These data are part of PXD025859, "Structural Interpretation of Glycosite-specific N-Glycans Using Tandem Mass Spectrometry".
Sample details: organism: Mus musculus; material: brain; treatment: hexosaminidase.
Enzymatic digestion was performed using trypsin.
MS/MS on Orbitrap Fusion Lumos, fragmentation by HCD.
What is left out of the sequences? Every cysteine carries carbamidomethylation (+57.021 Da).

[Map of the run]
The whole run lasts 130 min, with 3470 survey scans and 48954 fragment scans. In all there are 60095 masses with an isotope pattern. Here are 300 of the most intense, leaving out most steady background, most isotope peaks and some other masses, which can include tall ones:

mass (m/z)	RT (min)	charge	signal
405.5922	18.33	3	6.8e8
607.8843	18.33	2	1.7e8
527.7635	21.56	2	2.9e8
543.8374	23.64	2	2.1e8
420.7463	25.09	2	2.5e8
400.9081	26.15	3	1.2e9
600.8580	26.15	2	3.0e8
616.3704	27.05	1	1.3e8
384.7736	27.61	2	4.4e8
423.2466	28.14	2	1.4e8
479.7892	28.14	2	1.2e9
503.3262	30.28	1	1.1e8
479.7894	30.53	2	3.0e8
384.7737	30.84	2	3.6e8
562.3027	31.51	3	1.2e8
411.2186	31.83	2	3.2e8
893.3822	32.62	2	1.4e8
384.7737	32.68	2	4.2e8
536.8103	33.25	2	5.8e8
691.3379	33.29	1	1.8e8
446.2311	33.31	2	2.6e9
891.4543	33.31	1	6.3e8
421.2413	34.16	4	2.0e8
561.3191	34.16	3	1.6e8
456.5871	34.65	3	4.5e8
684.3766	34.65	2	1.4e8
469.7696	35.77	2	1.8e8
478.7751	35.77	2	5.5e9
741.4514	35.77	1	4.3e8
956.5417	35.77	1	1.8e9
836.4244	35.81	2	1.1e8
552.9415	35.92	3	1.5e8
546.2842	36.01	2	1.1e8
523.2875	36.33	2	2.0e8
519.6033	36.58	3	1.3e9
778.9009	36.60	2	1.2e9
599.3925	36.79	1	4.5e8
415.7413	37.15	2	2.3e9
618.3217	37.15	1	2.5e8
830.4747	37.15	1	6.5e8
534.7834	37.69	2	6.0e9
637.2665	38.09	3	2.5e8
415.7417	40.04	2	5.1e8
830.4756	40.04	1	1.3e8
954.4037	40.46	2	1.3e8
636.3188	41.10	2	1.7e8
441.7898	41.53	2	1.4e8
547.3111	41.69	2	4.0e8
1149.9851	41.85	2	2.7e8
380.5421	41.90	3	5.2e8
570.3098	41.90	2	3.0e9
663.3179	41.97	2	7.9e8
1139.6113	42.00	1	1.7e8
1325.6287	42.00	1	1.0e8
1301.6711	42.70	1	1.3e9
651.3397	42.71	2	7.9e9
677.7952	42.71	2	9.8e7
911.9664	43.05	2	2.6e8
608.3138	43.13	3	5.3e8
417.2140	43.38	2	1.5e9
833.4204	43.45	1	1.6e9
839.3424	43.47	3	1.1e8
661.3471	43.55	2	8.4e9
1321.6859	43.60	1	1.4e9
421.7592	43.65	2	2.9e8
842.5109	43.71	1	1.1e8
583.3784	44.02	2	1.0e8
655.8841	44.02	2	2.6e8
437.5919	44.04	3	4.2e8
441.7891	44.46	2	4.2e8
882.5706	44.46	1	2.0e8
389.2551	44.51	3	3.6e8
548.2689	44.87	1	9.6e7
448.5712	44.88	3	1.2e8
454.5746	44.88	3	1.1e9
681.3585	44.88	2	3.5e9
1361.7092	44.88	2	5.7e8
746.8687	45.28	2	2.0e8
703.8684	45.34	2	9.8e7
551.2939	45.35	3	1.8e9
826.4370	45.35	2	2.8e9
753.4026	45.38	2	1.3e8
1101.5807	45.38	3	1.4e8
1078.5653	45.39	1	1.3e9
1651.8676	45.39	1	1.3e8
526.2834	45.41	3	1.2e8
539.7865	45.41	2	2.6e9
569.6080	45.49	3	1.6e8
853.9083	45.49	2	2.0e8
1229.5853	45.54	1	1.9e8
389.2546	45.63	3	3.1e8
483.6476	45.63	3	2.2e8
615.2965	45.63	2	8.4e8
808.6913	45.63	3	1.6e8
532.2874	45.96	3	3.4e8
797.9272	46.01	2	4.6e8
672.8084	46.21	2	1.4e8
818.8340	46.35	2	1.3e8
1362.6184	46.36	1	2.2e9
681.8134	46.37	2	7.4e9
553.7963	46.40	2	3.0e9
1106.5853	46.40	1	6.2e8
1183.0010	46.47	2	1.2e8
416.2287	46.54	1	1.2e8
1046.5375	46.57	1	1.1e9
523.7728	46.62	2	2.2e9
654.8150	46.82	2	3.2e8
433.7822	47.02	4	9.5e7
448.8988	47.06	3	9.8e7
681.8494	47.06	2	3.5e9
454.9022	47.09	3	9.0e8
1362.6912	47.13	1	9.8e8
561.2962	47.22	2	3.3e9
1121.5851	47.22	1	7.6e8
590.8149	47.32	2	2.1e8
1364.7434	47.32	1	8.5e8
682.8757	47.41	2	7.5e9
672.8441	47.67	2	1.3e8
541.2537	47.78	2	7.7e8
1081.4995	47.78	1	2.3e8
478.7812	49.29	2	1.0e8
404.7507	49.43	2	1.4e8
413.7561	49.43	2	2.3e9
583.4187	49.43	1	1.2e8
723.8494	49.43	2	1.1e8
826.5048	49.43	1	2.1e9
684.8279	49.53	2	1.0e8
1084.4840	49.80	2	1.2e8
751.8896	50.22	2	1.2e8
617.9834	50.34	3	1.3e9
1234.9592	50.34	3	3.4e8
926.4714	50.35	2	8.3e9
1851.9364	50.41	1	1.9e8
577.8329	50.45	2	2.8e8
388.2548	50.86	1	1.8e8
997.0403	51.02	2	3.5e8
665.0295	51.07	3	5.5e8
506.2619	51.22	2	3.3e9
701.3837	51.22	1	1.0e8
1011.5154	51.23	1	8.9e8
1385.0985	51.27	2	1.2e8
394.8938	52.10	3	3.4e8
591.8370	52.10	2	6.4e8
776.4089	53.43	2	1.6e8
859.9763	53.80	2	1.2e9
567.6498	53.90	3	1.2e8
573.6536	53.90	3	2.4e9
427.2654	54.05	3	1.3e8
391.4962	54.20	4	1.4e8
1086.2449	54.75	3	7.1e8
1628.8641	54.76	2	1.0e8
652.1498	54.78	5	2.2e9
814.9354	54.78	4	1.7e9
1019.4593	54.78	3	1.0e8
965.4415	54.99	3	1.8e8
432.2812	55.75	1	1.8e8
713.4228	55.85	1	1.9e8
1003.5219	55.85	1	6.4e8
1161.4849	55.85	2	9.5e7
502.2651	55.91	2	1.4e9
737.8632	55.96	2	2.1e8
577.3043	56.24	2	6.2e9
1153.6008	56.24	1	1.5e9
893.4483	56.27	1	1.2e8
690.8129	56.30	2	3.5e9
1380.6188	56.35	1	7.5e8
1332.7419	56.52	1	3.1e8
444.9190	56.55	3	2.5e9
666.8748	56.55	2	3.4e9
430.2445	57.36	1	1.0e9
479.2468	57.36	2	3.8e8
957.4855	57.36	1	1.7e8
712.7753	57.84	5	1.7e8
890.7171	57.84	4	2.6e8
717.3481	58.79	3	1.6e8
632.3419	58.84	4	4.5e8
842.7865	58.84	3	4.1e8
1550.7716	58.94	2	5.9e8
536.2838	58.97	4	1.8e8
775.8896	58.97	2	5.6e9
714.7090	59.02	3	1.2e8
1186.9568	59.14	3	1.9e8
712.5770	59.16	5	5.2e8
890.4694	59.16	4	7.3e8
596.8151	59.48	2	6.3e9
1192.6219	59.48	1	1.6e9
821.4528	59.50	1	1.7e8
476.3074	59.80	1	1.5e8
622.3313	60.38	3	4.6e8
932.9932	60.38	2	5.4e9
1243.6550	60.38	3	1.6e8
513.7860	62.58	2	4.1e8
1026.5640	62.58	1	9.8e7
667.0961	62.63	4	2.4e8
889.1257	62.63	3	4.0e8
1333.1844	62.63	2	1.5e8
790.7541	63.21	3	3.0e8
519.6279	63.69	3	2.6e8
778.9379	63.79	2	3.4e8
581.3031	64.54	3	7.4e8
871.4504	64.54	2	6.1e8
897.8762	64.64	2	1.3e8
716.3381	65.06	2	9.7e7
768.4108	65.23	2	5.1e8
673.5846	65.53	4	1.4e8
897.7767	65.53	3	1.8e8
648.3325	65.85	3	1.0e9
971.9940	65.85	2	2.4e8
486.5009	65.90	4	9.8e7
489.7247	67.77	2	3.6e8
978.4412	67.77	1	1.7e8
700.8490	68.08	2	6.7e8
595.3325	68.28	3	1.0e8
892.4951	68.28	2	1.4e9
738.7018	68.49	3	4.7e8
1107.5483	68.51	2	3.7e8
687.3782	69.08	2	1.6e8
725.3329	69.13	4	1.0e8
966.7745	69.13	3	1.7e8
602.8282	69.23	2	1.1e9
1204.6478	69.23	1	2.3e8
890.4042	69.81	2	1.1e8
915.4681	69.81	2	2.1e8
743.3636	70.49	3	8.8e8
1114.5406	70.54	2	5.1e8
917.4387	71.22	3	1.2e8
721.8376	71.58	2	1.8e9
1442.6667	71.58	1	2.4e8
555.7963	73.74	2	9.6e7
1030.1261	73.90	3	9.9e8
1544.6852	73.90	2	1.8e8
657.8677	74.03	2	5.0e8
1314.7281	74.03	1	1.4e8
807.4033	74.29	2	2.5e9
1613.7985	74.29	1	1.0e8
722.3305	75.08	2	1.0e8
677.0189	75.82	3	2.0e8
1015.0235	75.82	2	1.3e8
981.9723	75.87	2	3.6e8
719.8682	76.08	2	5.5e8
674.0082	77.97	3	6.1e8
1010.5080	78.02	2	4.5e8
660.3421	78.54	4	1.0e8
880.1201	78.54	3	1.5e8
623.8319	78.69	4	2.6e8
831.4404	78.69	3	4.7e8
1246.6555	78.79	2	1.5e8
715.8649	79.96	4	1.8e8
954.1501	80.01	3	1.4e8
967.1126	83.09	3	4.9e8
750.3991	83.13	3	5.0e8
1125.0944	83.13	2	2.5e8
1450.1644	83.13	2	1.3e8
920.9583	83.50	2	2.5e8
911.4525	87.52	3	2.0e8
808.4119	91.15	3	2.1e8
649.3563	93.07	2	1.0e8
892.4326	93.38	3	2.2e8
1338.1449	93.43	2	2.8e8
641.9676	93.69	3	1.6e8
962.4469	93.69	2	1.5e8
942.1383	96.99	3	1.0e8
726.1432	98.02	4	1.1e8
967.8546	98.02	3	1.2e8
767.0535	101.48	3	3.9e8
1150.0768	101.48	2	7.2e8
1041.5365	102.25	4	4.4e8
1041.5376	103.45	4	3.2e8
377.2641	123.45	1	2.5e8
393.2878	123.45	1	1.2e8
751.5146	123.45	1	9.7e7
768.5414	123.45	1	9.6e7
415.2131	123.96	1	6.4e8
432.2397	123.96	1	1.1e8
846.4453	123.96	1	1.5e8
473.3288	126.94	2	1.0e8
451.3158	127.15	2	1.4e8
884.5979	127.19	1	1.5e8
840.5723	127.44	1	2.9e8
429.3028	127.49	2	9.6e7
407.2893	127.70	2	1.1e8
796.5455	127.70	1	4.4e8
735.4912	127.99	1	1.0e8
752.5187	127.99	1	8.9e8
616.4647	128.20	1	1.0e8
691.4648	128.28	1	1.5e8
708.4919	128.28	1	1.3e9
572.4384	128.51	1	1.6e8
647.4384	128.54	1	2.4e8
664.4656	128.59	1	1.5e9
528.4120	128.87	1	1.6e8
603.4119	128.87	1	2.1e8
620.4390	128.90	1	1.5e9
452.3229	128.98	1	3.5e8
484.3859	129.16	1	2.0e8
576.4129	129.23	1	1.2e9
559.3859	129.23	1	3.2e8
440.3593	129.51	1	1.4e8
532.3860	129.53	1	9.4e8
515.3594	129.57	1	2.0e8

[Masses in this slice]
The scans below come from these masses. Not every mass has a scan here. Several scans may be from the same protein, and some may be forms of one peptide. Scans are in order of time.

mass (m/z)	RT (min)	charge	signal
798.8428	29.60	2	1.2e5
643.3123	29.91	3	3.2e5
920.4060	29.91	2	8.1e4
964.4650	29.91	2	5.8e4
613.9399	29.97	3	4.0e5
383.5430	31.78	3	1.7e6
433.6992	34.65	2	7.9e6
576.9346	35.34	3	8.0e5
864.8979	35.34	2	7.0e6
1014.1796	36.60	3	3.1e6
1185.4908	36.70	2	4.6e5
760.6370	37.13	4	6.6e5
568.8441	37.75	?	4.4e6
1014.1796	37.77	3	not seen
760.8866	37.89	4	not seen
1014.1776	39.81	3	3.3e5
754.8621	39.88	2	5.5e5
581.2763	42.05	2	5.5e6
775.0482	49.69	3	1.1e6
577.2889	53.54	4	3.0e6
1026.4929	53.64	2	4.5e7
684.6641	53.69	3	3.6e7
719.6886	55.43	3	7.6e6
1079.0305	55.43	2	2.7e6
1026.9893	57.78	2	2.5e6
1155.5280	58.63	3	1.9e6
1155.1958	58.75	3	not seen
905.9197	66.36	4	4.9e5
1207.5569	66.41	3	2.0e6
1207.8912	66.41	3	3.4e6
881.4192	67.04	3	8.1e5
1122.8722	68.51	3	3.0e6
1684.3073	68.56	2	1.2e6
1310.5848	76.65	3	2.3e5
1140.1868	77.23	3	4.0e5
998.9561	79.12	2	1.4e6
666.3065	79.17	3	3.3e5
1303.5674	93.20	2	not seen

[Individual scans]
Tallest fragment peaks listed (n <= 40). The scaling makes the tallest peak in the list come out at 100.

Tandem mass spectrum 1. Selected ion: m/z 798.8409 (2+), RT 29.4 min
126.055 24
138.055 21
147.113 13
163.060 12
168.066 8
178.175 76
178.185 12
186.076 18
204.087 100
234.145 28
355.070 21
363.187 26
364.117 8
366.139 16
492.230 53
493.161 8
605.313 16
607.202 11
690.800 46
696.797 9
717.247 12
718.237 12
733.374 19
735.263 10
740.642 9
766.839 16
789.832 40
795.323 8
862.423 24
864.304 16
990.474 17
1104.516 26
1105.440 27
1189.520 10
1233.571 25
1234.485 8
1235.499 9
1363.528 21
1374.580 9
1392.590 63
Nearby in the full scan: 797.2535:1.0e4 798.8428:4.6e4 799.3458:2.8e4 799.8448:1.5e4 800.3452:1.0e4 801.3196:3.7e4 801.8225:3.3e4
Fragment annotation:
147.113 → y1
234.145 → y2
363.187 → y3
492.230 → y4
605.313 → y5
733.374 → y6
862.423 → y7
990.474 → y8
1104.516 → y9
690.800 → y11^2
364.117 → b3
493.161 → b4
607.202 → b5
735.263 → b6
864.304 → b7
1105.440 → b9
1234.485 → b10
1363.528 → b11
717.247 → b6-18
718.237 → b6-17
766.839 → prec-64^2
789.832 → prec-18^2
1235.499 → b10 isotope
Best match: SEM(ox)ENQEQIEESK
Assignment confidence: secure, 99%
From: Protein disulfide-isomerase TMX3 (Tmx3, Q8BXZ1)

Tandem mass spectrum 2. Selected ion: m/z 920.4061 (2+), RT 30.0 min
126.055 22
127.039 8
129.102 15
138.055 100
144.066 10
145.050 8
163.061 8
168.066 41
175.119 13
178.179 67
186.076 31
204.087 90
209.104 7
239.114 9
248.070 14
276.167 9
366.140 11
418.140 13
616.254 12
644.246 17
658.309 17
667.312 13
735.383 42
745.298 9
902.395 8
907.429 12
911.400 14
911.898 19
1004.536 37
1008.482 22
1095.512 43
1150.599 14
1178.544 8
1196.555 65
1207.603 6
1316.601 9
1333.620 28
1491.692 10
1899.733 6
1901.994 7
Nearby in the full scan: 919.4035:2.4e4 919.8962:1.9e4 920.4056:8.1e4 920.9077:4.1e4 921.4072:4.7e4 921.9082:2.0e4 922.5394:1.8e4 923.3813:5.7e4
Fragment annotation:
175.119 → y1
276.167 → y2
735.383 → y7
907.429 → y9
1008.482 → y10
1095.512 → y11
1196.555 → y12
1333.620 → y13
667.312 → y13^2
1491.692 → y15
248.070 → b2
644.246 → b6
745.298 → b7
1178.544 → y12-18
1316.601 → y13-17
658.309 → y13-18^2
418.140 → b4-18
616.254 → a6
911.400 → prec-18^2
911.898 → prec-17^2
209.104 → AH internal
239.114 → HT internal
Best match: SCTSAHTSTGDGTAMVTR
Assignment confidence: secure, 99%
From: Succinate dehydrogenase [ubiquinone] flavoprotein subunit, mitochondrial (Sdha, Q8K2B3)

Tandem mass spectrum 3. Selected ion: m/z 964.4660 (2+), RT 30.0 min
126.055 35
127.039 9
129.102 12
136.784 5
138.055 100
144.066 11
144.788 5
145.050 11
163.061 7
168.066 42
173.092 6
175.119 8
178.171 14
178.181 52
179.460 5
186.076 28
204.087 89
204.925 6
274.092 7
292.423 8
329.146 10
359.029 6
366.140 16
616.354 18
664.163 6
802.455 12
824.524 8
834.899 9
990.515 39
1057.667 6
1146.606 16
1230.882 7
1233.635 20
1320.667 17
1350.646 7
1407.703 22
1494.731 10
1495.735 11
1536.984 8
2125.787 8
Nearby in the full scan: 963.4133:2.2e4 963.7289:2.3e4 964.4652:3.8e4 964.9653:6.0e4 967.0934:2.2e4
Fragment annotation:
616.354 → y6
802.455 → y8
990.515 → y10
1146.606 → y12
1233.635 → y13
1320.667 → y14
1407.703 → y15
1494.731 → y16
834.899 → y18^2
173.092 → b2
129.102 → y1-18
329.146 → b4-18
1495.735 → y16 isotope
Best match: ATSSSSSSSGVGMSVGQGR(me)GK
Assignment confidence: probable, 85%
From: Lamin-B2 (Lmnb2, P21619)

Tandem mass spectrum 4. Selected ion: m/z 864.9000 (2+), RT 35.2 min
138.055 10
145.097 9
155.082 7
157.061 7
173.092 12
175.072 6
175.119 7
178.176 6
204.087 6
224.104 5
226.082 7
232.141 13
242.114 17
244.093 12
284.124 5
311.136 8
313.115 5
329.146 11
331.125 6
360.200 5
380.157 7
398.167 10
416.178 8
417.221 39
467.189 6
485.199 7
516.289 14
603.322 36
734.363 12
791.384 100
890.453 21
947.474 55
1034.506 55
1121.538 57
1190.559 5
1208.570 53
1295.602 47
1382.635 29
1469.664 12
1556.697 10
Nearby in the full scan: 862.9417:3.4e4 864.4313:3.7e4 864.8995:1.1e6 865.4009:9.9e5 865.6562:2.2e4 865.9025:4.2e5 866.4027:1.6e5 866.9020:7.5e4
Against scan 3, this peptide measures about 199.13 Da lighter. Recurring here: that scan's b2. Shifted by that mass: that scan's y6 to 417.221 (y4 here), y8 to 603.322 (y6 here), y10 to 791.384 (y8 here), y12 to 947.474 (y10 here), y13 to 1034.506 (y11 here).
Fragment annotation:
175.119 → y1
232.141 → y2
360.200 → y3
417.221 → y4
516.289 → y5
603.322 → y6
734.363 → y7
791.384 → y8
890.453 → y9
947.474 → y10
1034.506 → y11
1121.538 → y12
1208.570 → y13
1295.602 → y14
1382.635 → y15
1469.664 → y16
1556.697 → y17
173.092 → b2
1190.559 → y13-18
155.082 → b2-18
242.114 → b3-18
329.146 → b4-18
416.178 → b5-18
145.097 → a2
157.061 → SS-18 internal
175.072 → SS internal
Best match: ATSSSSSSSGVGMSVGQGR
Assignment confidence: secure, 99%
From: Lamin-B2 (Lmnb2, P21619)

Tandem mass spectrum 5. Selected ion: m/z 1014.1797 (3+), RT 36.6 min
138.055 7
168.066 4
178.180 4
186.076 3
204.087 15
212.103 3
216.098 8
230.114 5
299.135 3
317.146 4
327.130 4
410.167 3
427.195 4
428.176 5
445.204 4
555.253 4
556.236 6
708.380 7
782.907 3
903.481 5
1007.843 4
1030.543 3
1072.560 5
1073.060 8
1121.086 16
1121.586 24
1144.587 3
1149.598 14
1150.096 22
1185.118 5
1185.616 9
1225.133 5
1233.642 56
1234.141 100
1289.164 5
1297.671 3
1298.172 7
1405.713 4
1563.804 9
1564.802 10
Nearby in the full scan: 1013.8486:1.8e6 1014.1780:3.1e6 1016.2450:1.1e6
Fragment annotation:
708.380 → y7
1030.543 → y10
1144.587 → y12
1563.804 → y16
1073.060 → y21^2
1121.586 → y22^2
1150.096 → y23^2
1185.616 → y24^2
1234.141 → y25^2
1298.172 → y26^2
1405.713 → y28^2
230.114 → b2
317.146 → b3
445.204 → b4
212.103 → b2-18
299.135 → b3-18
427.195 → b4-18
428.176 → b4-17
555.253 → b5-18
556.236 → b5-17
1007.843 → prec-18^3
216.098 → SQ internal
1564.802 → y16 isotope
Best match: QTSQQPAGPPAQQ(deam)RPPPQGGPPQPGPGPQR at M+1
Assignment confidence: probable, 90%
From: Synapsin-1 (Syn1, O88935)

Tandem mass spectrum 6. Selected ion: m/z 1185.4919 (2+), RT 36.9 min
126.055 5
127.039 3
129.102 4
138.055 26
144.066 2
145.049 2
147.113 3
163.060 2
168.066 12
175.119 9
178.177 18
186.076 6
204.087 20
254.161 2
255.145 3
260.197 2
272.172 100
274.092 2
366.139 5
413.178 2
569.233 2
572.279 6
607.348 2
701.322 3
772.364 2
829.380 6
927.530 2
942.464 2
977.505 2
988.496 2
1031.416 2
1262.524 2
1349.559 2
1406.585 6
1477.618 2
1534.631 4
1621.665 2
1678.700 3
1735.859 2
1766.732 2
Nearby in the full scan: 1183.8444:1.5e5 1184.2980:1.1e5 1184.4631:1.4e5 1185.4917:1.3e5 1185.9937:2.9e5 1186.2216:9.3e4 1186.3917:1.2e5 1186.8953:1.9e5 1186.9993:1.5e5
Fragment annotation:
175.119 → y1
272.172 → y2
572.279 → y6
701.322 → y7
772.364 → y8
829.380 → y9
942.464 → y10
1262.524 → y12
1349.559 → y13
1406.585 → y14
1477.618 → y15
1534.631 → y16
1621.665 → y17
1678.700 → y18
254.161 → y2-18
255.145 → y2-17
413.178 → b6-18
Best match: GATGGSSSSGSGAGSCCLGAEGGADPR
Assignment confidence: secure, 99%
From: Diacylglycerol kinase iota (Dgki, D3YWQ0)

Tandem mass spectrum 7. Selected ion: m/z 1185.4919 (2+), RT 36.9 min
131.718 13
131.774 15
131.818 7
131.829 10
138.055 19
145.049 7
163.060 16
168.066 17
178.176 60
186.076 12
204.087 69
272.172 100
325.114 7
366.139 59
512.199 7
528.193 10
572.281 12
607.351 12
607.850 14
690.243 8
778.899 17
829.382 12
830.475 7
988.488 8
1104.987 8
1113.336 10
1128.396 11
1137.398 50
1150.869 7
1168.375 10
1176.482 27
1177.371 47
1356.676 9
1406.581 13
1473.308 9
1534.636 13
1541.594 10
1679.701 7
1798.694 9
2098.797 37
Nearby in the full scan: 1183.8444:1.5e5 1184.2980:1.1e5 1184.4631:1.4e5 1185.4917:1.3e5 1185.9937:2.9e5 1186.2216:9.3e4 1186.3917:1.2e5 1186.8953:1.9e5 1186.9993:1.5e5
The same precursor as scan 6 and at about the same time. Shared peaks include scan 6's y2, y6, y9, y14 and y16.
Fragment annotation:
272.172 → y2
572.281 → y6
829.382 → y9
1406.581 → y14
1534.636 → y16
1541.594 → b18
1798.694 → b21
2098.797 → b25
1176.482 → prec-18^2
Best match: GATGGSSSSGSGAGSCCLGAEGGADPR
Assignment confidence: uncertain, 60%
From: Diacylglycerol kinase iota (Dgki, D3YWQ0), if the peptide is right

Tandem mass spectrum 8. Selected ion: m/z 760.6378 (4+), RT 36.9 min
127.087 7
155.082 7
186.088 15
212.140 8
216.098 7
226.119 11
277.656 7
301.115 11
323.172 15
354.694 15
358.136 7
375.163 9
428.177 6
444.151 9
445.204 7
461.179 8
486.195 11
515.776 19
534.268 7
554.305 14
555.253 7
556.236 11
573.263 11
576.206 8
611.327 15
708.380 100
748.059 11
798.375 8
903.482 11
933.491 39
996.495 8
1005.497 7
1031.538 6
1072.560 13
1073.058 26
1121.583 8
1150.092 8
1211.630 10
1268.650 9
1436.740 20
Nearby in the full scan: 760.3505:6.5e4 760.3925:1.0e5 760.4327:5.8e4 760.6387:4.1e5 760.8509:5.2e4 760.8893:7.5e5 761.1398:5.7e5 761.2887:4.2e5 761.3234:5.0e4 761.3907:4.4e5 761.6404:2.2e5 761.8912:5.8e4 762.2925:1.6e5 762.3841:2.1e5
Fragment annotation:
554.305 → y5
277.656 → y5^2
611.327 → y6
708.380 → y7
354.694 → y7^2
933.491 → y9
515.776 → y10^2
1073.058 → y21^2
1121.583 → y22^2
748.059 → y22^3
1150.092 → y23^2
445.204 → b4
573.263 → b5
798.375 → b8
1005.497 → b20^2
428.177 → b4-17
555.253 → b5-18
556.236 → b5-17
996.495 → b20-18^2
127.087 → GP-28 internal
155.082 → GP internal
216.098 → SQ internal
226.119 → QP internal
323.172 → PPQ internal
534.268 → PQPGPG internal
Best match: QTSQQPAGPPAQQRPPPQ(deam)GGPPQPGPGPQR
Assignment confidence: outside chance, 30%
Other candidates: QTSQQPAGPPAQQ(deam)RPPPQGGPPQPGPGPQR, outside chance, 25%; QTSQQPAGPPAQ(deam)QRPPPQGGPPQPGPGPQR, outside chance, 25%
From: Synapsin-1 (Syn1, O88935)

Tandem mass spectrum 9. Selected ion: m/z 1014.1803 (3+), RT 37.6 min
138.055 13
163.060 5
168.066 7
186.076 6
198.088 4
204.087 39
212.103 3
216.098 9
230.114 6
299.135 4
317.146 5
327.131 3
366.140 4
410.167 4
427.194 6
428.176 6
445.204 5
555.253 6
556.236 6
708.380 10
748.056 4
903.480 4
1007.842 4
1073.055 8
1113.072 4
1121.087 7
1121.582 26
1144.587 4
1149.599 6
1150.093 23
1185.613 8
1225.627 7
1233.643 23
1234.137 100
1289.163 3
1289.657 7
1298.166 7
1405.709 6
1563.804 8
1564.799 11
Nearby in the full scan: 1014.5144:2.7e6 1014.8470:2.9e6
Fragment annotation:
708.380 → y7
1144.587 → y12
1564.799 → y16
1073.055 → y21^2
1121.582 → y22^2
1150.093 → y23^2
1185.613 → y24^2
1234.137 → y25^2
1298.166 → y26^2
1405.709 → y28^2
230.114 → b2
317.146 → b3
445.204 → b4
1113.072 → y22-17^2
1225.627 → y25-17^2
1289.657 → y26-17^2
212.103 → b2-18
299.135 → b3-18
427.194 → b4-18
428.176 → b4-17
555.253 → b5-18
556.236 → b5-17
1007.842 → prec-18^3
198.088 → SQ-18 internal
216.098 → SQ internal
Best match: QTSQQPAGPPAQQRPPPQ(deam)GGPPQPGPGPQR at M+1
Assignment confidence: probable, 90%
From: Synapsin-1 (Syn1, O88935)

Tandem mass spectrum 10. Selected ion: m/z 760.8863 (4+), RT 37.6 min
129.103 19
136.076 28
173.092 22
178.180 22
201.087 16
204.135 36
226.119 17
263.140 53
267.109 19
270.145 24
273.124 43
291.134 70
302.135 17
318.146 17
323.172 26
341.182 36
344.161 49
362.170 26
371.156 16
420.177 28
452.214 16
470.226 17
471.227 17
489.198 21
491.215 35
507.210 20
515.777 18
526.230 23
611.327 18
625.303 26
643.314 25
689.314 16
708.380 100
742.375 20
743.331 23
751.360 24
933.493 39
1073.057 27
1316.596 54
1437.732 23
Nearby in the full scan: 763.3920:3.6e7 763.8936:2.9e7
Fragment annotation:
611.327 → y6
708.380 → y7
933.493 → y9
515.777 → y10^2
1073.057 → y21^2
Best match: QTSQQPAGPPAQQ(deam)RPPPQGGPPQPGPGPQR at M+1
Assignment confidence: uncertain, 40%
From: Synapsin-1 (Syn1, O88935), if the peptide is right

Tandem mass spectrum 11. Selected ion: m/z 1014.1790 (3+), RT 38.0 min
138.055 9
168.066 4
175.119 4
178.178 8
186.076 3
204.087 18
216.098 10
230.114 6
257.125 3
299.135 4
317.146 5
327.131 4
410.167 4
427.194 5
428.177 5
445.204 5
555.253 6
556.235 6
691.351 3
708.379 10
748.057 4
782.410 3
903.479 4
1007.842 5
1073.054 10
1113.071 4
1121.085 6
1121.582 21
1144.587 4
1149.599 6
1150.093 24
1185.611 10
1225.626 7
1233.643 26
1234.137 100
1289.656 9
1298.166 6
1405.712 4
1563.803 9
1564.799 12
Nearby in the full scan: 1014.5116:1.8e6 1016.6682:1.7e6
Fragment annotation:
175.119 → y1
708.379 → y7
1144.587 → y12
1564.799 → y16
1073.054 → y21^2
1121.582 → y22^2
1150.093 → y23^2
1185.611 → y24^2
1234.137 → y25^2
1298.166 → y26^2
1405.712 → y28^2
230.114 → b2
317.146 → b3
445.204 → b4
691.351 → y7-17
1113.071 → y22-17^2
1225.626 → y25-17^2
1289.656 → y26-17^2
299.135 → b3-18
427.194 → b4-18
428.177 → b4-17
555.253 → b5-18
556.235 → b5-17
1007.842 → prec-18^3
216.098 → SQ internal
257.125 → QQ internal
Best match: QTSQQPAGPPAQQRPPPQ(deam)GGPPQPGPGPQR at M+1
Assignment confidence: probable, 90%
From: Synapsin-1 (Syn1, O88935)

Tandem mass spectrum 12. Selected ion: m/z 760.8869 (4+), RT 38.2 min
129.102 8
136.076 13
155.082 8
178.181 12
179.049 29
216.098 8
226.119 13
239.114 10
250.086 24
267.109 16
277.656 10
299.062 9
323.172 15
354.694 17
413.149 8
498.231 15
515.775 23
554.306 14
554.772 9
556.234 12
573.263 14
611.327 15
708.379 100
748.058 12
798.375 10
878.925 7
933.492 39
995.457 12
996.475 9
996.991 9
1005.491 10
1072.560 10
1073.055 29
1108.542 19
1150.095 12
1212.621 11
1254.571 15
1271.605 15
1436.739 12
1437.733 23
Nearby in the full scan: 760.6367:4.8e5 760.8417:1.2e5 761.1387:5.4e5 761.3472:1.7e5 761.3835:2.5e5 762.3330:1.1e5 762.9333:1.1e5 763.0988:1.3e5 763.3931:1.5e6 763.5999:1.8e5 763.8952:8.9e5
Fragment annotation:
554.306 → y5
277.656 → y5^2
611.327 → y6
708.379 → y7
354.694 → y7^2
933.492 → y9
515.775 → y10^2
1073.055 → y21^2
748.058 → y22^3
1150.095 → y23^2
573.263 → b5
798.375 → b8
1005.491 → b20^2
556.234 → b5-17
155.082 → GP internal
216.098 → SQ internal
226.119 → QP internal
323.172 → PPQ internal
Best match: QTSQQPAGPPAQQRPPPQ(deam)GGPPQPGPGPQR at M+1
Assignment confidence: probable, 90%
From: Synapsin-1 (Syn1, O88935)

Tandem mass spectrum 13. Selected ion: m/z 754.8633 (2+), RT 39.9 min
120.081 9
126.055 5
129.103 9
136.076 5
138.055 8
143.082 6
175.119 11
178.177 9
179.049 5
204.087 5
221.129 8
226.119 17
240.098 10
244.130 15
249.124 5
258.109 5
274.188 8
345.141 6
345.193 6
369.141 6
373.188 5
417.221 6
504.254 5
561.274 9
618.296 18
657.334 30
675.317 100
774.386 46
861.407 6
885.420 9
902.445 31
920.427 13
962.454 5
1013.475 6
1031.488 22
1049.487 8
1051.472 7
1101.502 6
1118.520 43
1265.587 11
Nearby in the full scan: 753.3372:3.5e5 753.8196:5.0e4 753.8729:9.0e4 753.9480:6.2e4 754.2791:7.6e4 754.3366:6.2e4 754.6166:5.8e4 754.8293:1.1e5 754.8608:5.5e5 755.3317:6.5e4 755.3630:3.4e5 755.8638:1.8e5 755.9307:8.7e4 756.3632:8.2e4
Fragment annotation:
175.119 → y1
417.221 → y5
504.254 → y6
561.274 → y7
618.296 → y8
675.317 → y9
774.386 → y10
902.445 → y11
1031.488 → y12
1118.520 → y13
1265.587 → y14
143.082 → b2
244.130 → b3
885.420 → y11-17
1013.475 → y12-18
1101.502 → y13-17
226.119 → b3-18
373.188 → b4-18
221.129 → TF-28 internal
240.098 → EQ-18 internal
249.124 → TF internal
258.109 → EQ internal
345.141 → SEQ internal
120.081 → imm F
Best match: AATFSEQVGGGSGGAGR
Assignment confidence: secure, 99%
From: Synapsin-1 (Syn1, O88935)

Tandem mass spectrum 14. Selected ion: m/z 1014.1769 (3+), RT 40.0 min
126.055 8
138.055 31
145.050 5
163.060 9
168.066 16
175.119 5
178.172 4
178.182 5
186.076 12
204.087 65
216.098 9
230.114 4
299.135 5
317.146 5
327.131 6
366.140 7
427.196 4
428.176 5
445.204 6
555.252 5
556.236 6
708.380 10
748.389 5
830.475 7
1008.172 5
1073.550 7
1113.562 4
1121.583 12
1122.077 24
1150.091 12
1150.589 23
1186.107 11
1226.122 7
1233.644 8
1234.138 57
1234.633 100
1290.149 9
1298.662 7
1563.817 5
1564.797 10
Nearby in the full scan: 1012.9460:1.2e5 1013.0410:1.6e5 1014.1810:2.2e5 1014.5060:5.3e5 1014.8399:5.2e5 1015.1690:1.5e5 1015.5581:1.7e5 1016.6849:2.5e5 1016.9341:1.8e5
Fragment annotation:
175.119 → y1
708.380 → y7
1564.797 → y16
1073.550 → y21^2
1122.077 → y22^2
1150.589 → y23^2
1186.107 → y24^2
1234.633 → y25^2
1298.662 → y26^2
230.114 → b2
317.146 → b3
445.204 → b4
1113.562 → y22-17^2
1226.122 → y25-17^2
1290.149 → y26-17^2
299.135 → b3-18
427.196 → b4-18
428.176 → b4-17
555.252 → b5-18
556.236 → b5-17
1008.172 → prec-18^3
216.098 → SQ internal
Best match: QTSQQPAGPPAQ(deam)QRPPPQ(deam)GGPPQPGPGPQR
Assignment confidence: outside chance, 20%
Other candidates: QTSQQPAGPPAQQ(deam)RPPPQ(deam)GGPPQPGPGPQR, outside chance, 20%; QTSQQPAGPPAQ(deam)QRPPPQGGPPQ(deam)PGPGPQR, outside chance, 15%; QTSQQPAGPPAQQ(deam)RPPPQGGPPQ(deam)PGPGPQR, outside chance, 15%
From: Synapsin-1 (Syn1, O88935), if the peptide is right

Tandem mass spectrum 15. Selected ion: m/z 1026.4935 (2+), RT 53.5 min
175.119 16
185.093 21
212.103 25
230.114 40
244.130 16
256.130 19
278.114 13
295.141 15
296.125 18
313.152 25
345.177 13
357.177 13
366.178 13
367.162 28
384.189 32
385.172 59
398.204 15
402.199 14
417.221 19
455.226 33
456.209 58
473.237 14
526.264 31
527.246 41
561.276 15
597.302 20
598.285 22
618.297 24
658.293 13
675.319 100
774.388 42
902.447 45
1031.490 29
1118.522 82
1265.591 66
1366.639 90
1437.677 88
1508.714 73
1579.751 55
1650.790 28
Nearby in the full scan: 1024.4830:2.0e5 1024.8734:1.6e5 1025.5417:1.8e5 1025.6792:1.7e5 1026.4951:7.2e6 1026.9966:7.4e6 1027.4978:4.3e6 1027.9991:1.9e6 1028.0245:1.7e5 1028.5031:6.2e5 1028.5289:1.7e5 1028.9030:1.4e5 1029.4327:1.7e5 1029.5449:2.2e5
Against scan 13, the neutral mass is about 543.26 Da heavier. Recurring here: that scan's y7, y8, y9, y10, y11, y12, y13 and y14.
Fragment annotation:
175.119 → y1
417.221 → y5
561.276 → y7
618.297 → y8
675.319 → y9
774.388 → y10
902.447 → y11
1031.490 → y12
1118.522 → y13
1265.591 → y14
1366.639 → y15
1437.677 → y16
1508.714 → y17
1579.751 → y18
1650.790 → y19
230.114 → b2
402.199 → b4
473.237 → b5
658.293 → y9-17
212.103 → b2-18
313.152 → b3-18
384.189 → b4-18
385.172 → b4-17
455.226 → b5-18
456.209 → b5-17
526.264 → b6-18
527.246 → b6-17
597.302 → b7-18
598.285 → b7-17
244.130 → TAA internal
345.177 → TTAA internal
357.177 → EQV internal
Best match: QTTAAAAATFSEQVGGGSGGAGR
Assignment confidence: secure, 99%
From: Synapsin-1 (Syn1, O88935)

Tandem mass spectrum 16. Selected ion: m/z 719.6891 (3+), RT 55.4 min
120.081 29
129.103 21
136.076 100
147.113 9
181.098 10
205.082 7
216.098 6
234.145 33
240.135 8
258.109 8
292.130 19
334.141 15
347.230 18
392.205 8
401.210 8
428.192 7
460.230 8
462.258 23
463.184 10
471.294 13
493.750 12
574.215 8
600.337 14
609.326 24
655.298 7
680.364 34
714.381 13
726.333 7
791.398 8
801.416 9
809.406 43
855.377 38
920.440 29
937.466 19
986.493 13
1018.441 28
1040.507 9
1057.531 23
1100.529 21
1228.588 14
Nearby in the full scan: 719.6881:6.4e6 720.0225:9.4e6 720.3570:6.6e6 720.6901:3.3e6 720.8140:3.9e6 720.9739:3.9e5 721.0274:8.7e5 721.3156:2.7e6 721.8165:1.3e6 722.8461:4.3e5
Fragment annotation:
147.113 → y1
234.145 → y2
347.230 → y3
462.258 → y4
609.326 → y5
680.364 → y6
809.406 → y7
937.466 → y8
1100.529 → y9
1228.588 → y11
471.294 → b4
600.337 → b5
714.381 → b6
801.416 → b7
401.210 → b7^2
986.493 → b9
493.750 → b9^2
1057.531 → b10
129.103 → y1-18
791.398 → y7-18
920.440 → y8-17
460.230 → y8-18^2
240.135 → b2-17
120.081 → b2-18^2
392.205 → b7-18^2
1040.507 → b10-17
216.098 → SQ internal
258.109 → QE internal
292.130 → YQ internal
334.141 → AFD internal
463.184 → EAFD internal
136.076 → imm Y
Best match: KQTIENSQGAYQEAFDISK
Assignment confidence: secure, 99%
From: 14-3-3 protein theta (Ywhaq, P68254)

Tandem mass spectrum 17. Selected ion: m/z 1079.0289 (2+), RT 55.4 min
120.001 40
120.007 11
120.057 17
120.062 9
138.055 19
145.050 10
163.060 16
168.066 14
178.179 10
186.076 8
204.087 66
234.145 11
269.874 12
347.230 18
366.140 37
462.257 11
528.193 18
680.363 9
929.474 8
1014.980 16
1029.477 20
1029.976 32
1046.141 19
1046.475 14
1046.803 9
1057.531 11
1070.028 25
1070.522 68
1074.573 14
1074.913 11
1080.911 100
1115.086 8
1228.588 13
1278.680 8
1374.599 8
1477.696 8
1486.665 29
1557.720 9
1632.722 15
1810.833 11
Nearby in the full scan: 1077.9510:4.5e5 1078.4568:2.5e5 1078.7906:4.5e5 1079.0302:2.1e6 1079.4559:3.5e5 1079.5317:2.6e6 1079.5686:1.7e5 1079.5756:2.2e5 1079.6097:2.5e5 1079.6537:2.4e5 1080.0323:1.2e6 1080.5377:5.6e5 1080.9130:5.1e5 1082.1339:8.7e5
The same neutral mass as scan 16, in a different charge state and at about the same time. Recurring here: that scan's b10, y2, y3, y4, y6 and y11.
Fragment annotation:
234.145 → y2
347.230 → y3
462.257 → y4
680.363 → y6
1228.588 → y11
1557.720 → y14
1014.980 → y18^2
929.474 → b8
1057.531 → b10
1477.696 → b13
1810.833 → b16
1070.028 → prec-18^2
1070.522 → prec-17^2
Best match: KQTIENSQGAYQEAFDISK
Assignment confidence: probable, 90%
From: 14-3-3 protein theta (Ywhaq, P68254)

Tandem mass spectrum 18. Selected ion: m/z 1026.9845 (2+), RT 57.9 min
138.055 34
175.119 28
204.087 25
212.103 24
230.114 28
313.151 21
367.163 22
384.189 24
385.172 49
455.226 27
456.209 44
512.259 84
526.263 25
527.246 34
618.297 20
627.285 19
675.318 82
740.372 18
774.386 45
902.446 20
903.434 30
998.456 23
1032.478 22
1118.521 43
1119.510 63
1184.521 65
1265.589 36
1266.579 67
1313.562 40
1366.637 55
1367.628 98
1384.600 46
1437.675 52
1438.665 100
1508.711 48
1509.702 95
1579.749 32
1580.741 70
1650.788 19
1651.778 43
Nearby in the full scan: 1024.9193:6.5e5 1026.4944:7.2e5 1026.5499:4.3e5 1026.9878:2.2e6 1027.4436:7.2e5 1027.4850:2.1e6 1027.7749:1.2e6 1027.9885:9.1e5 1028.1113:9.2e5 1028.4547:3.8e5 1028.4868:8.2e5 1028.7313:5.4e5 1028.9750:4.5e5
Against scan 15, this peptide measures about 0.98 Da heavier. The peaks in common include scan 15's b2, y1, y8, y9 and y10. Moved by the same mass: scan 15's y11 to 903.434, y12 to 1032.478, y13 to 1119.510, y14 to 1266.579, y15 to 1367.628.
Fragment annotation:
175.119 → y1
618.297 → y8
675.318 → y9
774.386 → y10
903.434 → y11
1032.478 → y12
1119.510 → y13
1266.579 → y14
1367.628 → y15
1438.665 → y16
1509.702 → y17
1580.741 → y18
1651.778 → y19
230.114 → b2
212.103 → b2-18
313.151 → b3-18
384.189 → b4-18
385.172 → b4-17
455.226 → b5-18
456.209 → b5-17
526.263 → b6-18
527.246 → b6-17
Best match: QTTAAAAATFSEQ(deam)VGGGSGGAGR
Assignment confidence: secure, 98%
From: Synapsin-1 (Syn1, O88935)

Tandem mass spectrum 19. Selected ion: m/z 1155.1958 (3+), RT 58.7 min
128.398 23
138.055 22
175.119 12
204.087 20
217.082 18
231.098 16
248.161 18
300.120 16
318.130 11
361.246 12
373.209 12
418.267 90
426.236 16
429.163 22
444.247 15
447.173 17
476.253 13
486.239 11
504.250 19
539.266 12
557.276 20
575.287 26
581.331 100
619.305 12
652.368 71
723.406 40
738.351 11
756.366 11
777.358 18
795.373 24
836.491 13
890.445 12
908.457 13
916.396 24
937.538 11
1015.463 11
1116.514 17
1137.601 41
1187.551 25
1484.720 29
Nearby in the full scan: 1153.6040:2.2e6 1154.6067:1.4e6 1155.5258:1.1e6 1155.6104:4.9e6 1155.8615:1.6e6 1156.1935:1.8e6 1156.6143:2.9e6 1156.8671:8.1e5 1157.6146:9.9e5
Fragment annotation:
175.119 → y1
619.305 → y5
756.366 → y6
916.396 → y7
1015.463 → y8
1116.514 → y9
1187.551 → y10
1484.720 → y13
217.082 → b2
318.130 → b3
447.173 → b4
738.351 → y6-18
300.120 → b3-18
429.163 → b4-18
373.209 → SIAT internal
Best match: SETEISTCGPALNQSTESSPSIATVCHSEEVR
Assignment confidence: probable, 90%
From: E3 ubiquitin-protein ligase Praja-2 (Pja2, Q80U04)

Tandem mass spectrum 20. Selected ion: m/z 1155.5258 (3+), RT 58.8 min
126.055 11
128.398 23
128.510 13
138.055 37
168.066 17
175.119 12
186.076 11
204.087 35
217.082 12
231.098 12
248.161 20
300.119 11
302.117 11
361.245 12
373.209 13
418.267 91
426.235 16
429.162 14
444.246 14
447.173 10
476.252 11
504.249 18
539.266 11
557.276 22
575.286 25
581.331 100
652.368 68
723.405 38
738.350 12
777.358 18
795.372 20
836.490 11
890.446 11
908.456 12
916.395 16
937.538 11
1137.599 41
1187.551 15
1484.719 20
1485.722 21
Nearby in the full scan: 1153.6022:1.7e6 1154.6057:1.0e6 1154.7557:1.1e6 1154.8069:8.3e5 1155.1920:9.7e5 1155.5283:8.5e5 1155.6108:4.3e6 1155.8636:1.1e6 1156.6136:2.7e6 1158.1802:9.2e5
Fragment annotation:
175.119 → y1
916.395 → y7
1187.551 → y10
1484.719 → y13
217.082 → b2
447.173 → b4
738.350 → y6-18
300.119 → b3-18
429.162 → b4-18
1485.722 → y13 isotope
Best match: SETEISTCGPALNQSTESSPSIATVCHSEEVR at M+1
Assignment confidence: outside chance, 25%
Other candidates: SETEISTCGPALN(deam)QSTESSPSIATVCHSEEVR, outside chance, 20%; SETEISTCGPALNQ(deam)STESSPSIATVCHSEEVR, outside chance, 10%
From: E3 ubiquitin-protein ligase Praja-2 (Pja2, Q80U04), if the peptide is right

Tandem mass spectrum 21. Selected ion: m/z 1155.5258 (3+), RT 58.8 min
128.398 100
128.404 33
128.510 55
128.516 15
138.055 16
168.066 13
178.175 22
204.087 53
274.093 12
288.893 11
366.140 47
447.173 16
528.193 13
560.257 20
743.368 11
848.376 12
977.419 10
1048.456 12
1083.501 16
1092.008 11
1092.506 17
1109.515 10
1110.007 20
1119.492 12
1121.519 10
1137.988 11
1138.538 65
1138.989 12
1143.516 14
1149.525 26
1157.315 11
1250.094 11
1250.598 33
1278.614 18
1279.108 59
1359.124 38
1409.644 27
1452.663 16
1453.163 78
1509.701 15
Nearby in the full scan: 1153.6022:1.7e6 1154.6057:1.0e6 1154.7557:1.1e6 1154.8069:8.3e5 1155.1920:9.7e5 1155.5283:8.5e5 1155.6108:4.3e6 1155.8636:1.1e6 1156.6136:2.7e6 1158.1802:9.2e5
Fragment annotation:
1110.007 → y20^2
1250.598 → y23^2
1279.108 → y24^2
1359.124 → y25^2
1409.644 → y26^2
1453.163 → y27^2
1509.701 → y28^2
1083.501 → y30^3
447.173 → b4
560.257 → b5
1149.525 → prec-18^3
Best match: SETEISTCGPALN(deam)QSTESSPSIATVCHSEEVR
Assignment confidence: outside chance, 25%
Other candidates: SETEISTCGPALNQ(deam)STESSPSIATVCHSEEVR, outside chance, 10%
From: E3 ubiquitin-protein ligase Praja-2 (Pja2, Q80U04), if the peptide is right

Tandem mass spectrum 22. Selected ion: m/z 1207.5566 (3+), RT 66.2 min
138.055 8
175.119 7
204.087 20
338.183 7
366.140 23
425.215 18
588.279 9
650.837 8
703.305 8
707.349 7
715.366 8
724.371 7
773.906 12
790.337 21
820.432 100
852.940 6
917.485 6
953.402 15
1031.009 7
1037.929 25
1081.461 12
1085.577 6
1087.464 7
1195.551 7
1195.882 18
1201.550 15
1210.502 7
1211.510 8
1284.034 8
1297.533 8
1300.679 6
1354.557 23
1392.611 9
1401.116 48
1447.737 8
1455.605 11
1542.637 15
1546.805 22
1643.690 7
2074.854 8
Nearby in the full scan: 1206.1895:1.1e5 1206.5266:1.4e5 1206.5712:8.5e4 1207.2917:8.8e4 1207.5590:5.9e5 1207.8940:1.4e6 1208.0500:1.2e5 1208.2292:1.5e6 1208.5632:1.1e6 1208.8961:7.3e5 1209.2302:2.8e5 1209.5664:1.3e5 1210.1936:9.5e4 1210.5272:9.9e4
Fragment annotation:
175.119 → y1
338.183 → y2
425.215 → y3
588.279 → y4
703.305 → y5
790.337 → y6
953.402 → y7
1081.461 → y8
1210.502 → y9
1297.533 → y10
1354.557 → y11
1455.605 → y12
1542.637 → y13
1643.690 → y14
2074.854 → y19
1037.929 → y19^2
1087.464 → y20^2
1401.116 → y26^2
707.349 → b6
820.432 → b7
917.485 → b8
1085.577 → b10
650.837 → b12^2
1447.737 → b13
724.371 → b13^2
1546.805 → b14
773.906 → b14^2
852.940 → b16^2
1392.611 → y26-17^2
715.366 → b13-18^2
1031.009 → b20-18^2
1201.550 → prec-18^3
1211.510 → y9 isotope
Best match: HQVVQDLPPANTFVGTGDTTSTGSEQYSDYSYR
Assignment confidence: secure, 99%
From: Protocadherin 1 (Pcdh1, F7BJK1)

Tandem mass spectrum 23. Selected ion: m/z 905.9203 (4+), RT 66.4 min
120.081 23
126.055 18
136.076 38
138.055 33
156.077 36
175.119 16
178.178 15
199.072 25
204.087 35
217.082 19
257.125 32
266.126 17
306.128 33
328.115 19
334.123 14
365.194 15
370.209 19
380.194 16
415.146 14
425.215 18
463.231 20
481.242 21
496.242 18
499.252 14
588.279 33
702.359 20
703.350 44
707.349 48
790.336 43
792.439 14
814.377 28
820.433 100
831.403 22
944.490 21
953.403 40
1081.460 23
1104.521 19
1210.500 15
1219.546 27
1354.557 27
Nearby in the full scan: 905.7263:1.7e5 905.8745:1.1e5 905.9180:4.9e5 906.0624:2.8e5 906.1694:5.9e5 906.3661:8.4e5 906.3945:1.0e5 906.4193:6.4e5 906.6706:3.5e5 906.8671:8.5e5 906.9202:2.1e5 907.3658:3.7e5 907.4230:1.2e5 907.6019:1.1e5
Same neutral mass as scan 22, at another charge and at about the same time. The peaks in common include that scan's y1, y3, y4, y6, y7, y8, y9 and y11.
Fragment annotation:
175.119 → y1
425.215 → y3
588.279 → y4
790.336 → y6
953.403 → y7
1081.460 → y8
1210.500 → y9
1354.557 → y11
266.126 → b2
365.194 → b3
707.349 → b6
820.433 → b7
792.439 → a7
199.072 → DT-18 internal
217.082 → DT internal
380.194 → PPAN internal
481.242 → PPANT internal
120.081 → imm F
136.076 → imm Y
Best match: HQVVQDLPPANTFVGTGDTTSTGSEQYSDYSYR
Assignment confidence: probable, 90%
From: Protocadherin 1 (Pcdh1, F7BJK1)

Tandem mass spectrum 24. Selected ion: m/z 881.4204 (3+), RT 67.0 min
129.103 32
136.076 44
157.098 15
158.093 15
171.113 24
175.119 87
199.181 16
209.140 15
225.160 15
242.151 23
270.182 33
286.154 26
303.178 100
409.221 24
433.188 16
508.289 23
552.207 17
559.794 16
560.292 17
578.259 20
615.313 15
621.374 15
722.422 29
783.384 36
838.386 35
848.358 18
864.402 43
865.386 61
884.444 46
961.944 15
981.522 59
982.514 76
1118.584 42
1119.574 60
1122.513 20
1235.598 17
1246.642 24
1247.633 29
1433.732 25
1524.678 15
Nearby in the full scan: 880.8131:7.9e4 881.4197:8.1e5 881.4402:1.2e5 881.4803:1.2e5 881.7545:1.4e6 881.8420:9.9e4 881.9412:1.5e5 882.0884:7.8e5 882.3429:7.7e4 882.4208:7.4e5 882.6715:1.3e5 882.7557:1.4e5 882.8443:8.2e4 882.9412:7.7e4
Fragment annotation: none
Best match: unknown

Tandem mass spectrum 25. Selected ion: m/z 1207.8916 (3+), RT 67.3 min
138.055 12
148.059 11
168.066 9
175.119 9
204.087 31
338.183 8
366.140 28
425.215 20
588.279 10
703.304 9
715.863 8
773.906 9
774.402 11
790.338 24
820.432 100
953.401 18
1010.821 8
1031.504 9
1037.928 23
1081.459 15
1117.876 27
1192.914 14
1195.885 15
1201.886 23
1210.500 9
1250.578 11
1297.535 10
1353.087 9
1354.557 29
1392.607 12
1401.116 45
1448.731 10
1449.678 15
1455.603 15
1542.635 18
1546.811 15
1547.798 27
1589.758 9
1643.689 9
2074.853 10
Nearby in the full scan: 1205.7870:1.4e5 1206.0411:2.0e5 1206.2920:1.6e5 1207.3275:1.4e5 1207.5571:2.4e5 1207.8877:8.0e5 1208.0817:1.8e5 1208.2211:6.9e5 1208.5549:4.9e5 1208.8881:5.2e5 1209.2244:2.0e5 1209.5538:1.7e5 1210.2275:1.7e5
Fragment annotation:
175.119 → y1
338.183 → y2
425.215 → y3
588.279 → y4
703.304 → y5
790.338 → y6
953.401 → y7
1081.459 → y8
1210.500 → y9
1297.535 → y10
1354.557 → y11
1455.603 → y12
1542.635 → y13
1643.689 → y14
2074.853 → y19
1037.928 → y19^2
1401.116 → y26^2
820.432 → b7
1546.811 → b14
773.906 → b14^2
1392.607 → y26-17^2
715.863 → b13-17^2
1031.504 → b20-17^2
1201.886 → prec-17^3
774.402 → b14^2 isotope
Best match: HQVVQDLPPANTFVGTGDTTSTGSEQYSDYSYR at M+1
Assignment confidence: probable, 85%
From: Protocadherin 1 (Pcdh1, F7BJK1)

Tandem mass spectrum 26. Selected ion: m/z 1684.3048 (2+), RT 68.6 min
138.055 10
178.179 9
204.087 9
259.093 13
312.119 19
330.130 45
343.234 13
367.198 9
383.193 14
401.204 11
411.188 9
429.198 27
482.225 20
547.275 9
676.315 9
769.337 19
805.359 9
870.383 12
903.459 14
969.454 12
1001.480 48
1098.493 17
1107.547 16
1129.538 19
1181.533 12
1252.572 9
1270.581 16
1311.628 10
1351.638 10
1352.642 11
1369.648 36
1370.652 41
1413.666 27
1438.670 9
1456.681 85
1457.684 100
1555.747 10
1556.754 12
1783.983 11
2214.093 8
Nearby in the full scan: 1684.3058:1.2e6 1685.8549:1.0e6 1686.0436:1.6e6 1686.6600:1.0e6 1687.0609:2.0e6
Fragment annotation:
547.275 → y5
676.315 → y6
805.359 → y7
1001.480 → y9
1129.538 → y11
1456.681 → y14
1555.747 → y15
259.093 → b2
330.130 → b3
429.198 → b4
1438.670 → y14-18
312.119 → b3-18
411.188 → b4-18
401.204 → a4
367.198 → PPAT internal
482.225 → PPATD internal
1457.684 → y14 isotope
1556.754 → y15 isotope
Best match: EEAVIPPATDTGETVETAVPTEGAPVEEAEAEK at M+1
Assignment confidence: probable, 90%
From: Amphiphysin (Amph, Q7TQF7)

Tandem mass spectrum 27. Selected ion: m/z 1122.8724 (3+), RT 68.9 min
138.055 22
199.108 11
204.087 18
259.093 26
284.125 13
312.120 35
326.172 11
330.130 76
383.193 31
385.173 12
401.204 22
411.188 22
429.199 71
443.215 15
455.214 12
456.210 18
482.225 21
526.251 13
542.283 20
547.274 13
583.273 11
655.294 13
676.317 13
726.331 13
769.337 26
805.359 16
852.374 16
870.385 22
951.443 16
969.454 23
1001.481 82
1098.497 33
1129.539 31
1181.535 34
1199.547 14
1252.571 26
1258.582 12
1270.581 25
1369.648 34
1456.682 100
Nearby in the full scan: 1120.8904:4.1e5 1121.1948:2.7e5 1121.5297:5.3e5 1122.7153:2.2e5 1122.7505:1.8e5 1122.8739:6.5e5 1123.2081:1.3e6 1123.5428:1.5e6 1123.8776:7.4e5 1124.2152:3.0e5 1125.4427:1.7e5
Fragment annotation:
547.274 → y5
676.317 → y6
805.359 → y7
1001.481 → y9
1129.539 → y11
1258.582 → y12
1456.682 → y14
259.093 → b2
330.130 → b3
429.199 → b4
542.283 → b5
312.120 → b3-18
411.188 → b4-18
401.204 → a4
199.108 → PT internal
326.172 → PVE internal
385.173 → PATD internal
455.214 → PVEE internal
456.210 → PTEGA internal
482.225 → PPATD internal
526.251 → PVEEA internal
583.273 → PPATDT internal
655.294 → PVEEAE internal
Best match: EEAVIPPATDTGETVETAVPTEGAPVEEAEAEK
Assignment confidence: probable, 90%
From: Amphiphysin (Amph, Q7TQF7)

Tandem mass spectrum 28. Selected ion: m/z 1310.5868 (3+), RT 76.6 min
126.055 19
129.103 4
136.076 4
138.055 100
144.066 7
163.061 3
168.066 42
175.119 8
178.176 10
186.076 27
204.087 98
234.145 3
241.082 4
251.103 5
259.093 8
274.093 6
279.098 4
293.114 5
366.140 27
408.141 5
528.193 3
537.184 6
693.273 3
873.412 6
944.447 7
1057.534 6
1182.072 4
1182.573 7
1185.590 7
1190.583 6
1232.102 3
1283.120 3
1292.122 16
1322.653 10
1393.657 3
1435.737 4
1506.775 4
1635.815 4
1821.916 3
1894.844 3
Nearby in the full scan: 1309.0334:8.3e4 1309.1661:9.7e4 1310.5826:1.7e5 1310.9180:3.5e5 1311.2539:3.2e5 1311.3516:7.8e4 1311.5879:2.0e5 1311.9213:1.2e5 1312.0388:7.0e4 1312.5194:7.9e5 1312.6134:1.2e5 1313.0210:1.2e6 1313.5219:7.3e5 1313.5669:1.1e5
Fragment annotation:
175.119 → y1
873.412 → y7
944.447 → y8
1057.534 → y9
1185.590 → y10
1322.653 → y11
1435.737 → y12
1506.775 → y13
1635.815 → y14
1821.916 → y16
138.055 → ox HexNAc fragment
144.066 → ox HexNAc fragment
168.066 → ox HexNAc-2H2O
186.076 → ox HexNAc-H2O
204.087 → ox HexNAc
366.140 → ox HexHexNAc
528.193 → ox Hex2HexNAc
1190.583 → Y0^2
1292.122 → Y1^2
1393.657 → Y2^2
251.103 → SY internal
136.076 → imm Y
Best match: SGNATQSVEALHQLASSYFVDR carrying about 1550 Da of N-glycan of unsettled composition
Assignment confidence: probable, 90%
From: BMP/retinoic acid-inducible neural-specific protein 1 (Brinp1, Q920P3)

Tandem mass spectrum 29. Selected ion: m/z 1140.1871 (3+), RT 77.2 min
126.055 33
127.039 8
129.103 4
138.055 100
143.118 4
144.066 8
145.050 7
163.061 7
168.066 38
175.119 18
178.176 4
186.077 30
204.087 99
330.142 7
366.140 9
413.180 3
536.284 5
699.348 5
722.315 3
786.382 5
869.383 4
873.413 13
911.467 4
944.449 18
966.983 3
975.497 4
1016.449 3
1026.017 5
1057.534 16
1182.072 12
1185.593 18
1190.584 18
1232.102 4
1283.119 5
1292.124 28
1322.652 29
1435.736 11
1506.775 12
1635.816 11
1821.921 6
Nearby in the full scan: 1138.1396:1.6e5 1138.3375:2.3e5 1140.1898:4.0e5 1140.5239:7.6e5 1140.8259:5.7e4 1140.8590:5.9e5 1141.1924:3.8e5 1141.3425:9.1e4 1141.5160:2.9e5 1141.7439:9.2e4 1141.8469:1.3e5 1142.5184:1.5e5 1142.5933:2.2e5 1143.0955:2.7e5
Fragment annotation:
175.119 → y1
536.284 → y4
699.348 → y5
786.382 → y6
873.413 → y7
944.449 → y8
1057.534 → y9
1185.593 → y10
1322.652 → y11
1435.736 → y12
1506.775 → y13
1635.816 → y14
1821.921 → y16
911.467 → y16^2
975.497 → y17^2
1026.017 → y18^2
330.142 → b4
966.983 → y17-17^2
413.180 → b5-18
138.055 → ox HexNAc fragment
144.066 → ox HexNAc fragment
168.066 → ox HexNAc-2H2O
186.077 → ox HexNAc-H2O
204.087 → ox HexNAc
366.140 → ox HexHexNAc
1190.584 → Y0^2
1292.124 → Y1^2
Best match: SGNATQSVEALHQLASSYFVDR with an N-glycan of about 1038 Da, composition not settled
Assignment confidence: probable, 90%
From: BMP/retinoic acid-inducible neural-specific protein 1 (Brinp1, Q920P3)

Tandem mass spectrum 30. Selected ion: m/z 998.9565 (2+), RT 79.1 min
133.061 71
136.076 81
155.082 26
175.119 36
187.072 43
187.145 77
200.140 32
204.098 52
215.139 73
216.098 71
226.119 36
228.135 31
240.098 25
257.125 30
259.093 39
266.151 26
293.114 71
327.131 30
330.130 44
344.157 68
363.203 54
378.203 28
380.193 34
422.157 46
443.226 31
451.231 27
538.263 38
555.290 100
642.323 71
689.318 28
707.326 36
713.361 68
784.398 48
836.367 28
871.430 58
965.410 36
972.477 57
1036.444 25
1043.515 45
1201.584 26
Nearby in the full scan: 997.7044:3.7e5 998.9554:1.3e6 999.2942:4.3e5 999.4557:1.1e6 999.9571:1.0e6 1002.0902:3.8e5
Fragment annotation:
133.061 → y1
204.098 → y2
215.139 → b2
378.203 → b3
707.326 → b6
836.367 → b7
965.410 → b8
1036.444 → b9
187.072 → y2-17
689.318 → b6-18
187.145 → a2
330.130 → EEA internal
344.157 → SQQ internal
422.157 → YEE internal
443.226 → SQQV internal
136.076 → imm Y
Best match: TLYEEAEEASDISQQVAN
Assignment confidence: probable, 90%
From: Neurochondrin (Ncdn, Q9Z0E0)

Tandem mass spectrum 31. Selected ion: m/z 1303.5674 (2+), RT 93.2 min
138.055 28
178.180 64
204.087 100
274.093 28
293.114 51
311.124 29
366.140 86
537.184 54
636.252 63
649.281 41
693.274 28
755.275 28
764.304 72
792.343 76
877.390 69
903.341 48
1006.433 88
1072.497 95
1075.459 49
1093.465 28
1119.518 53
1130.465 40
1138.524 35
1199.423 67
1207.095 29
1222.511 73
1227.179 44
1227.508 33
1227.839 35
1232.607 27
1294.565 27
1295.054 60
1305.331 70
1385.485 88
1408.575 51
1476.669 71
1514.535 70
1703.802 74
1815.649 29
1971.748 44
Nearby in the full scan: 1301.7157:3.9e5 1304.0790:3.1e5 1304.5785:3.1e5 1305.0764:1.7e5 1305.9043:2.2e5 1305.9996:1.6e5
Fragment annotation:
649.281 → y5
764.304 → y6
877.390 → y7
1006.433 → y8
1119.518 → y9
1232.607 → y10
1476.669 → y12
1703.802 → y14
1072.497 → y18^2
903.341 → b8
1130.465 → b10
1294.565 → prec-18^2
1295.054 → prec-17^2
Best match: ESDMPDEVNIDELLELDSEEER
Assignment confidence: probable, 90%
From: Protein phosphatase 1 regulatory subunit 14A (Ppp1r14a, Q91VC7)

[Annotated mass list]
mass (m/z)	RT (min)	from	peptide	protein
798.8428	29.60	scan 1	SEM(ox)ENQEQIEESK	Tmx3
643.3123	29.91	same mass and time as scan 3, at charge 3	ATSSSSSSSGVGMSVGQGR(me)GK	Lmnb2
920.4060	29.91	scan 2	SCTSAHTSTGDGTAMVTR	Sdha
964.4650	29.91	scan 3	ATSSSSSSSGVGMSVGQGR(me)GK	Lmnb2
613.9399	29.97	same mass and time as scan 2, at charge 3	SCTSAHTSTGDGTAMVTR	Sdha
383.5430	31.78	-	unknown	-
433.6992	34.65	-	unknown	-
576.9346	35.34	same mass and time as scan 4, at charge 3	ATSSSSSSSGVGMSVGQGR	Lmnb2
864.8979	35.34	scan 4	ATSSSSSSSGVGMSVGQGR	Lmnb2
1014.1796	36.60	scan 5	QTSQQPAGPPAQQ(deam)RPPPQGGPPQPGPGPQR at M+1	Syn1
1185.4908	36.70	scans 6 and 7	GATGGSSSSGSGAGSCCLGAEGGADPR	Dgki
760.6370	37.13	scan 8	QTSQQPAGPPAQQRPPPQ(deam)GGPPQPGPGPQR (site uncertain)	Syn1
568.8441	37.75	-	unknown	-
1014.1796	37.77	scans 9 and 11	QTSQQPAGPPAQQRPPPQ(deam)GGPPQPGPGPQR at M+1	Syn1
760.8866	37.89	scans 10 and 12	QTSQQPAGPPAQQRPPPQ(deam)GGPPQPGPGPQR at M+1	Syn1
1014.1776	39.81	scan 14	QTSQQPAGPPAQ(deam)QRPPPQ(deam)GGPPQPGPGPQR (only a guess)	Syn1, if the peptide is right
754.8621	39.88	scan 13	AATFSEQVGGGSGGAGR	Syn1
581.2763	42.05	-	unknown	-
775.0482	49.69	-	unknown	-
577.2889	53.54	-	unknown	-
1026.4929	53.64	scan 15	QTTAAAAATFSEQVGGGSGGAGR	Syn1
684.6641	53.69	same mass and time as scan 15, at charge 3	QTTAAAAATFSEQVGGGSGGAGR	Syn1
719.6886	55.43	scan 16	KQTIENSQGAYQEAFDISK	Ywhaq
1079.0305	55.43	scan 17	KQTIENSQGAYQEAFDISK	Ywhaq
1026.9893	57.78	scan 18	QTTAAAAATFSEQ(deam)VGGGSGGAGR	Syn1
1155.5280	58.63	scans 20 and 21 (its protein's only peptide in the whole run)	SETEISTCGPALNQSTESSPSIATVCHSEEVR at M+1 (only a guess)	Pja2, if the peptide is right (rests on one peptide)
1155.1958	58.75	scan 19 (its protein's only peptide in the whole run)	SETEISTCGPALNQSTESSPSIATVCHSEEVR	Pja2 (rests on one peptide)
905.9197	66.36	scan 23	HQVVQDLPPANTFVGTGDTTSTGSEQYSDYSYR	Pcdh1
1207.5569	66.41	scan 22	HQVVQDLPPANTFVGTGDTTSTGSEQYSDYSYR	Pcdh1
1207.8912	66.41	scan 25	HQVVQDLPPANTFVGTGDTTSTGSEQYSDYSYR at M+1	Pcdh1
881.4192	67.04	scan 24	unknown	-
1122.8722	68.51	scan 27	EEAVIPPATDTGETVETAVPTEGAPVEEAEAEK	Amph
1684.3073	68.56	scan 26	EEAVIPPATDTGETVETAVPTEGAPVEEAEAEK at M+1	Amph
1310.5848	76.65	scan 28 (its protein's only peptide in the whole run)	SGNATQSVEALHQLASSYFVDR plus an N-glycan near 1550 Da; its composition is open	Brinp1 (rests on one peptide)
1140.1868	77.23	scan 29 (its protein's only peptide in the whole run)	SGNATQSVEALHQLASSYFVDR with an N-glycan of about 1038 Da, composition not settled	Brinp1 (rests on one peptide)
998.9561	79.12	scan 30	TLYEEAEEASDISQQVAN	Ncdn
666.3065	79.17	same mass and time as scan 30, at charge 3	TLYEEAEEASDISQQVAN	Ncdn
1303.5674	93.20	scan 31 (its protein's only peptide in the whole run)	ESDMPDEVNIDELLELDSEEER	Ppp1r14a (rests on one peptide)

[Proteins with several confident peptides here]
- Scans 3 and 4: 2 peptides of Lamin-B2 (Lmnb2, P21619). These scans cover residues 395-415 of its 596 residues.
- Scans 5, 8, 9, 11, 12, 13, 15 and 18: 3 peptides of Synapsin-1 (Syn1, O88935). These scans cover residues 86-108 and 447-476 of its 706 residues. Scans 10 and 14 may belong here too.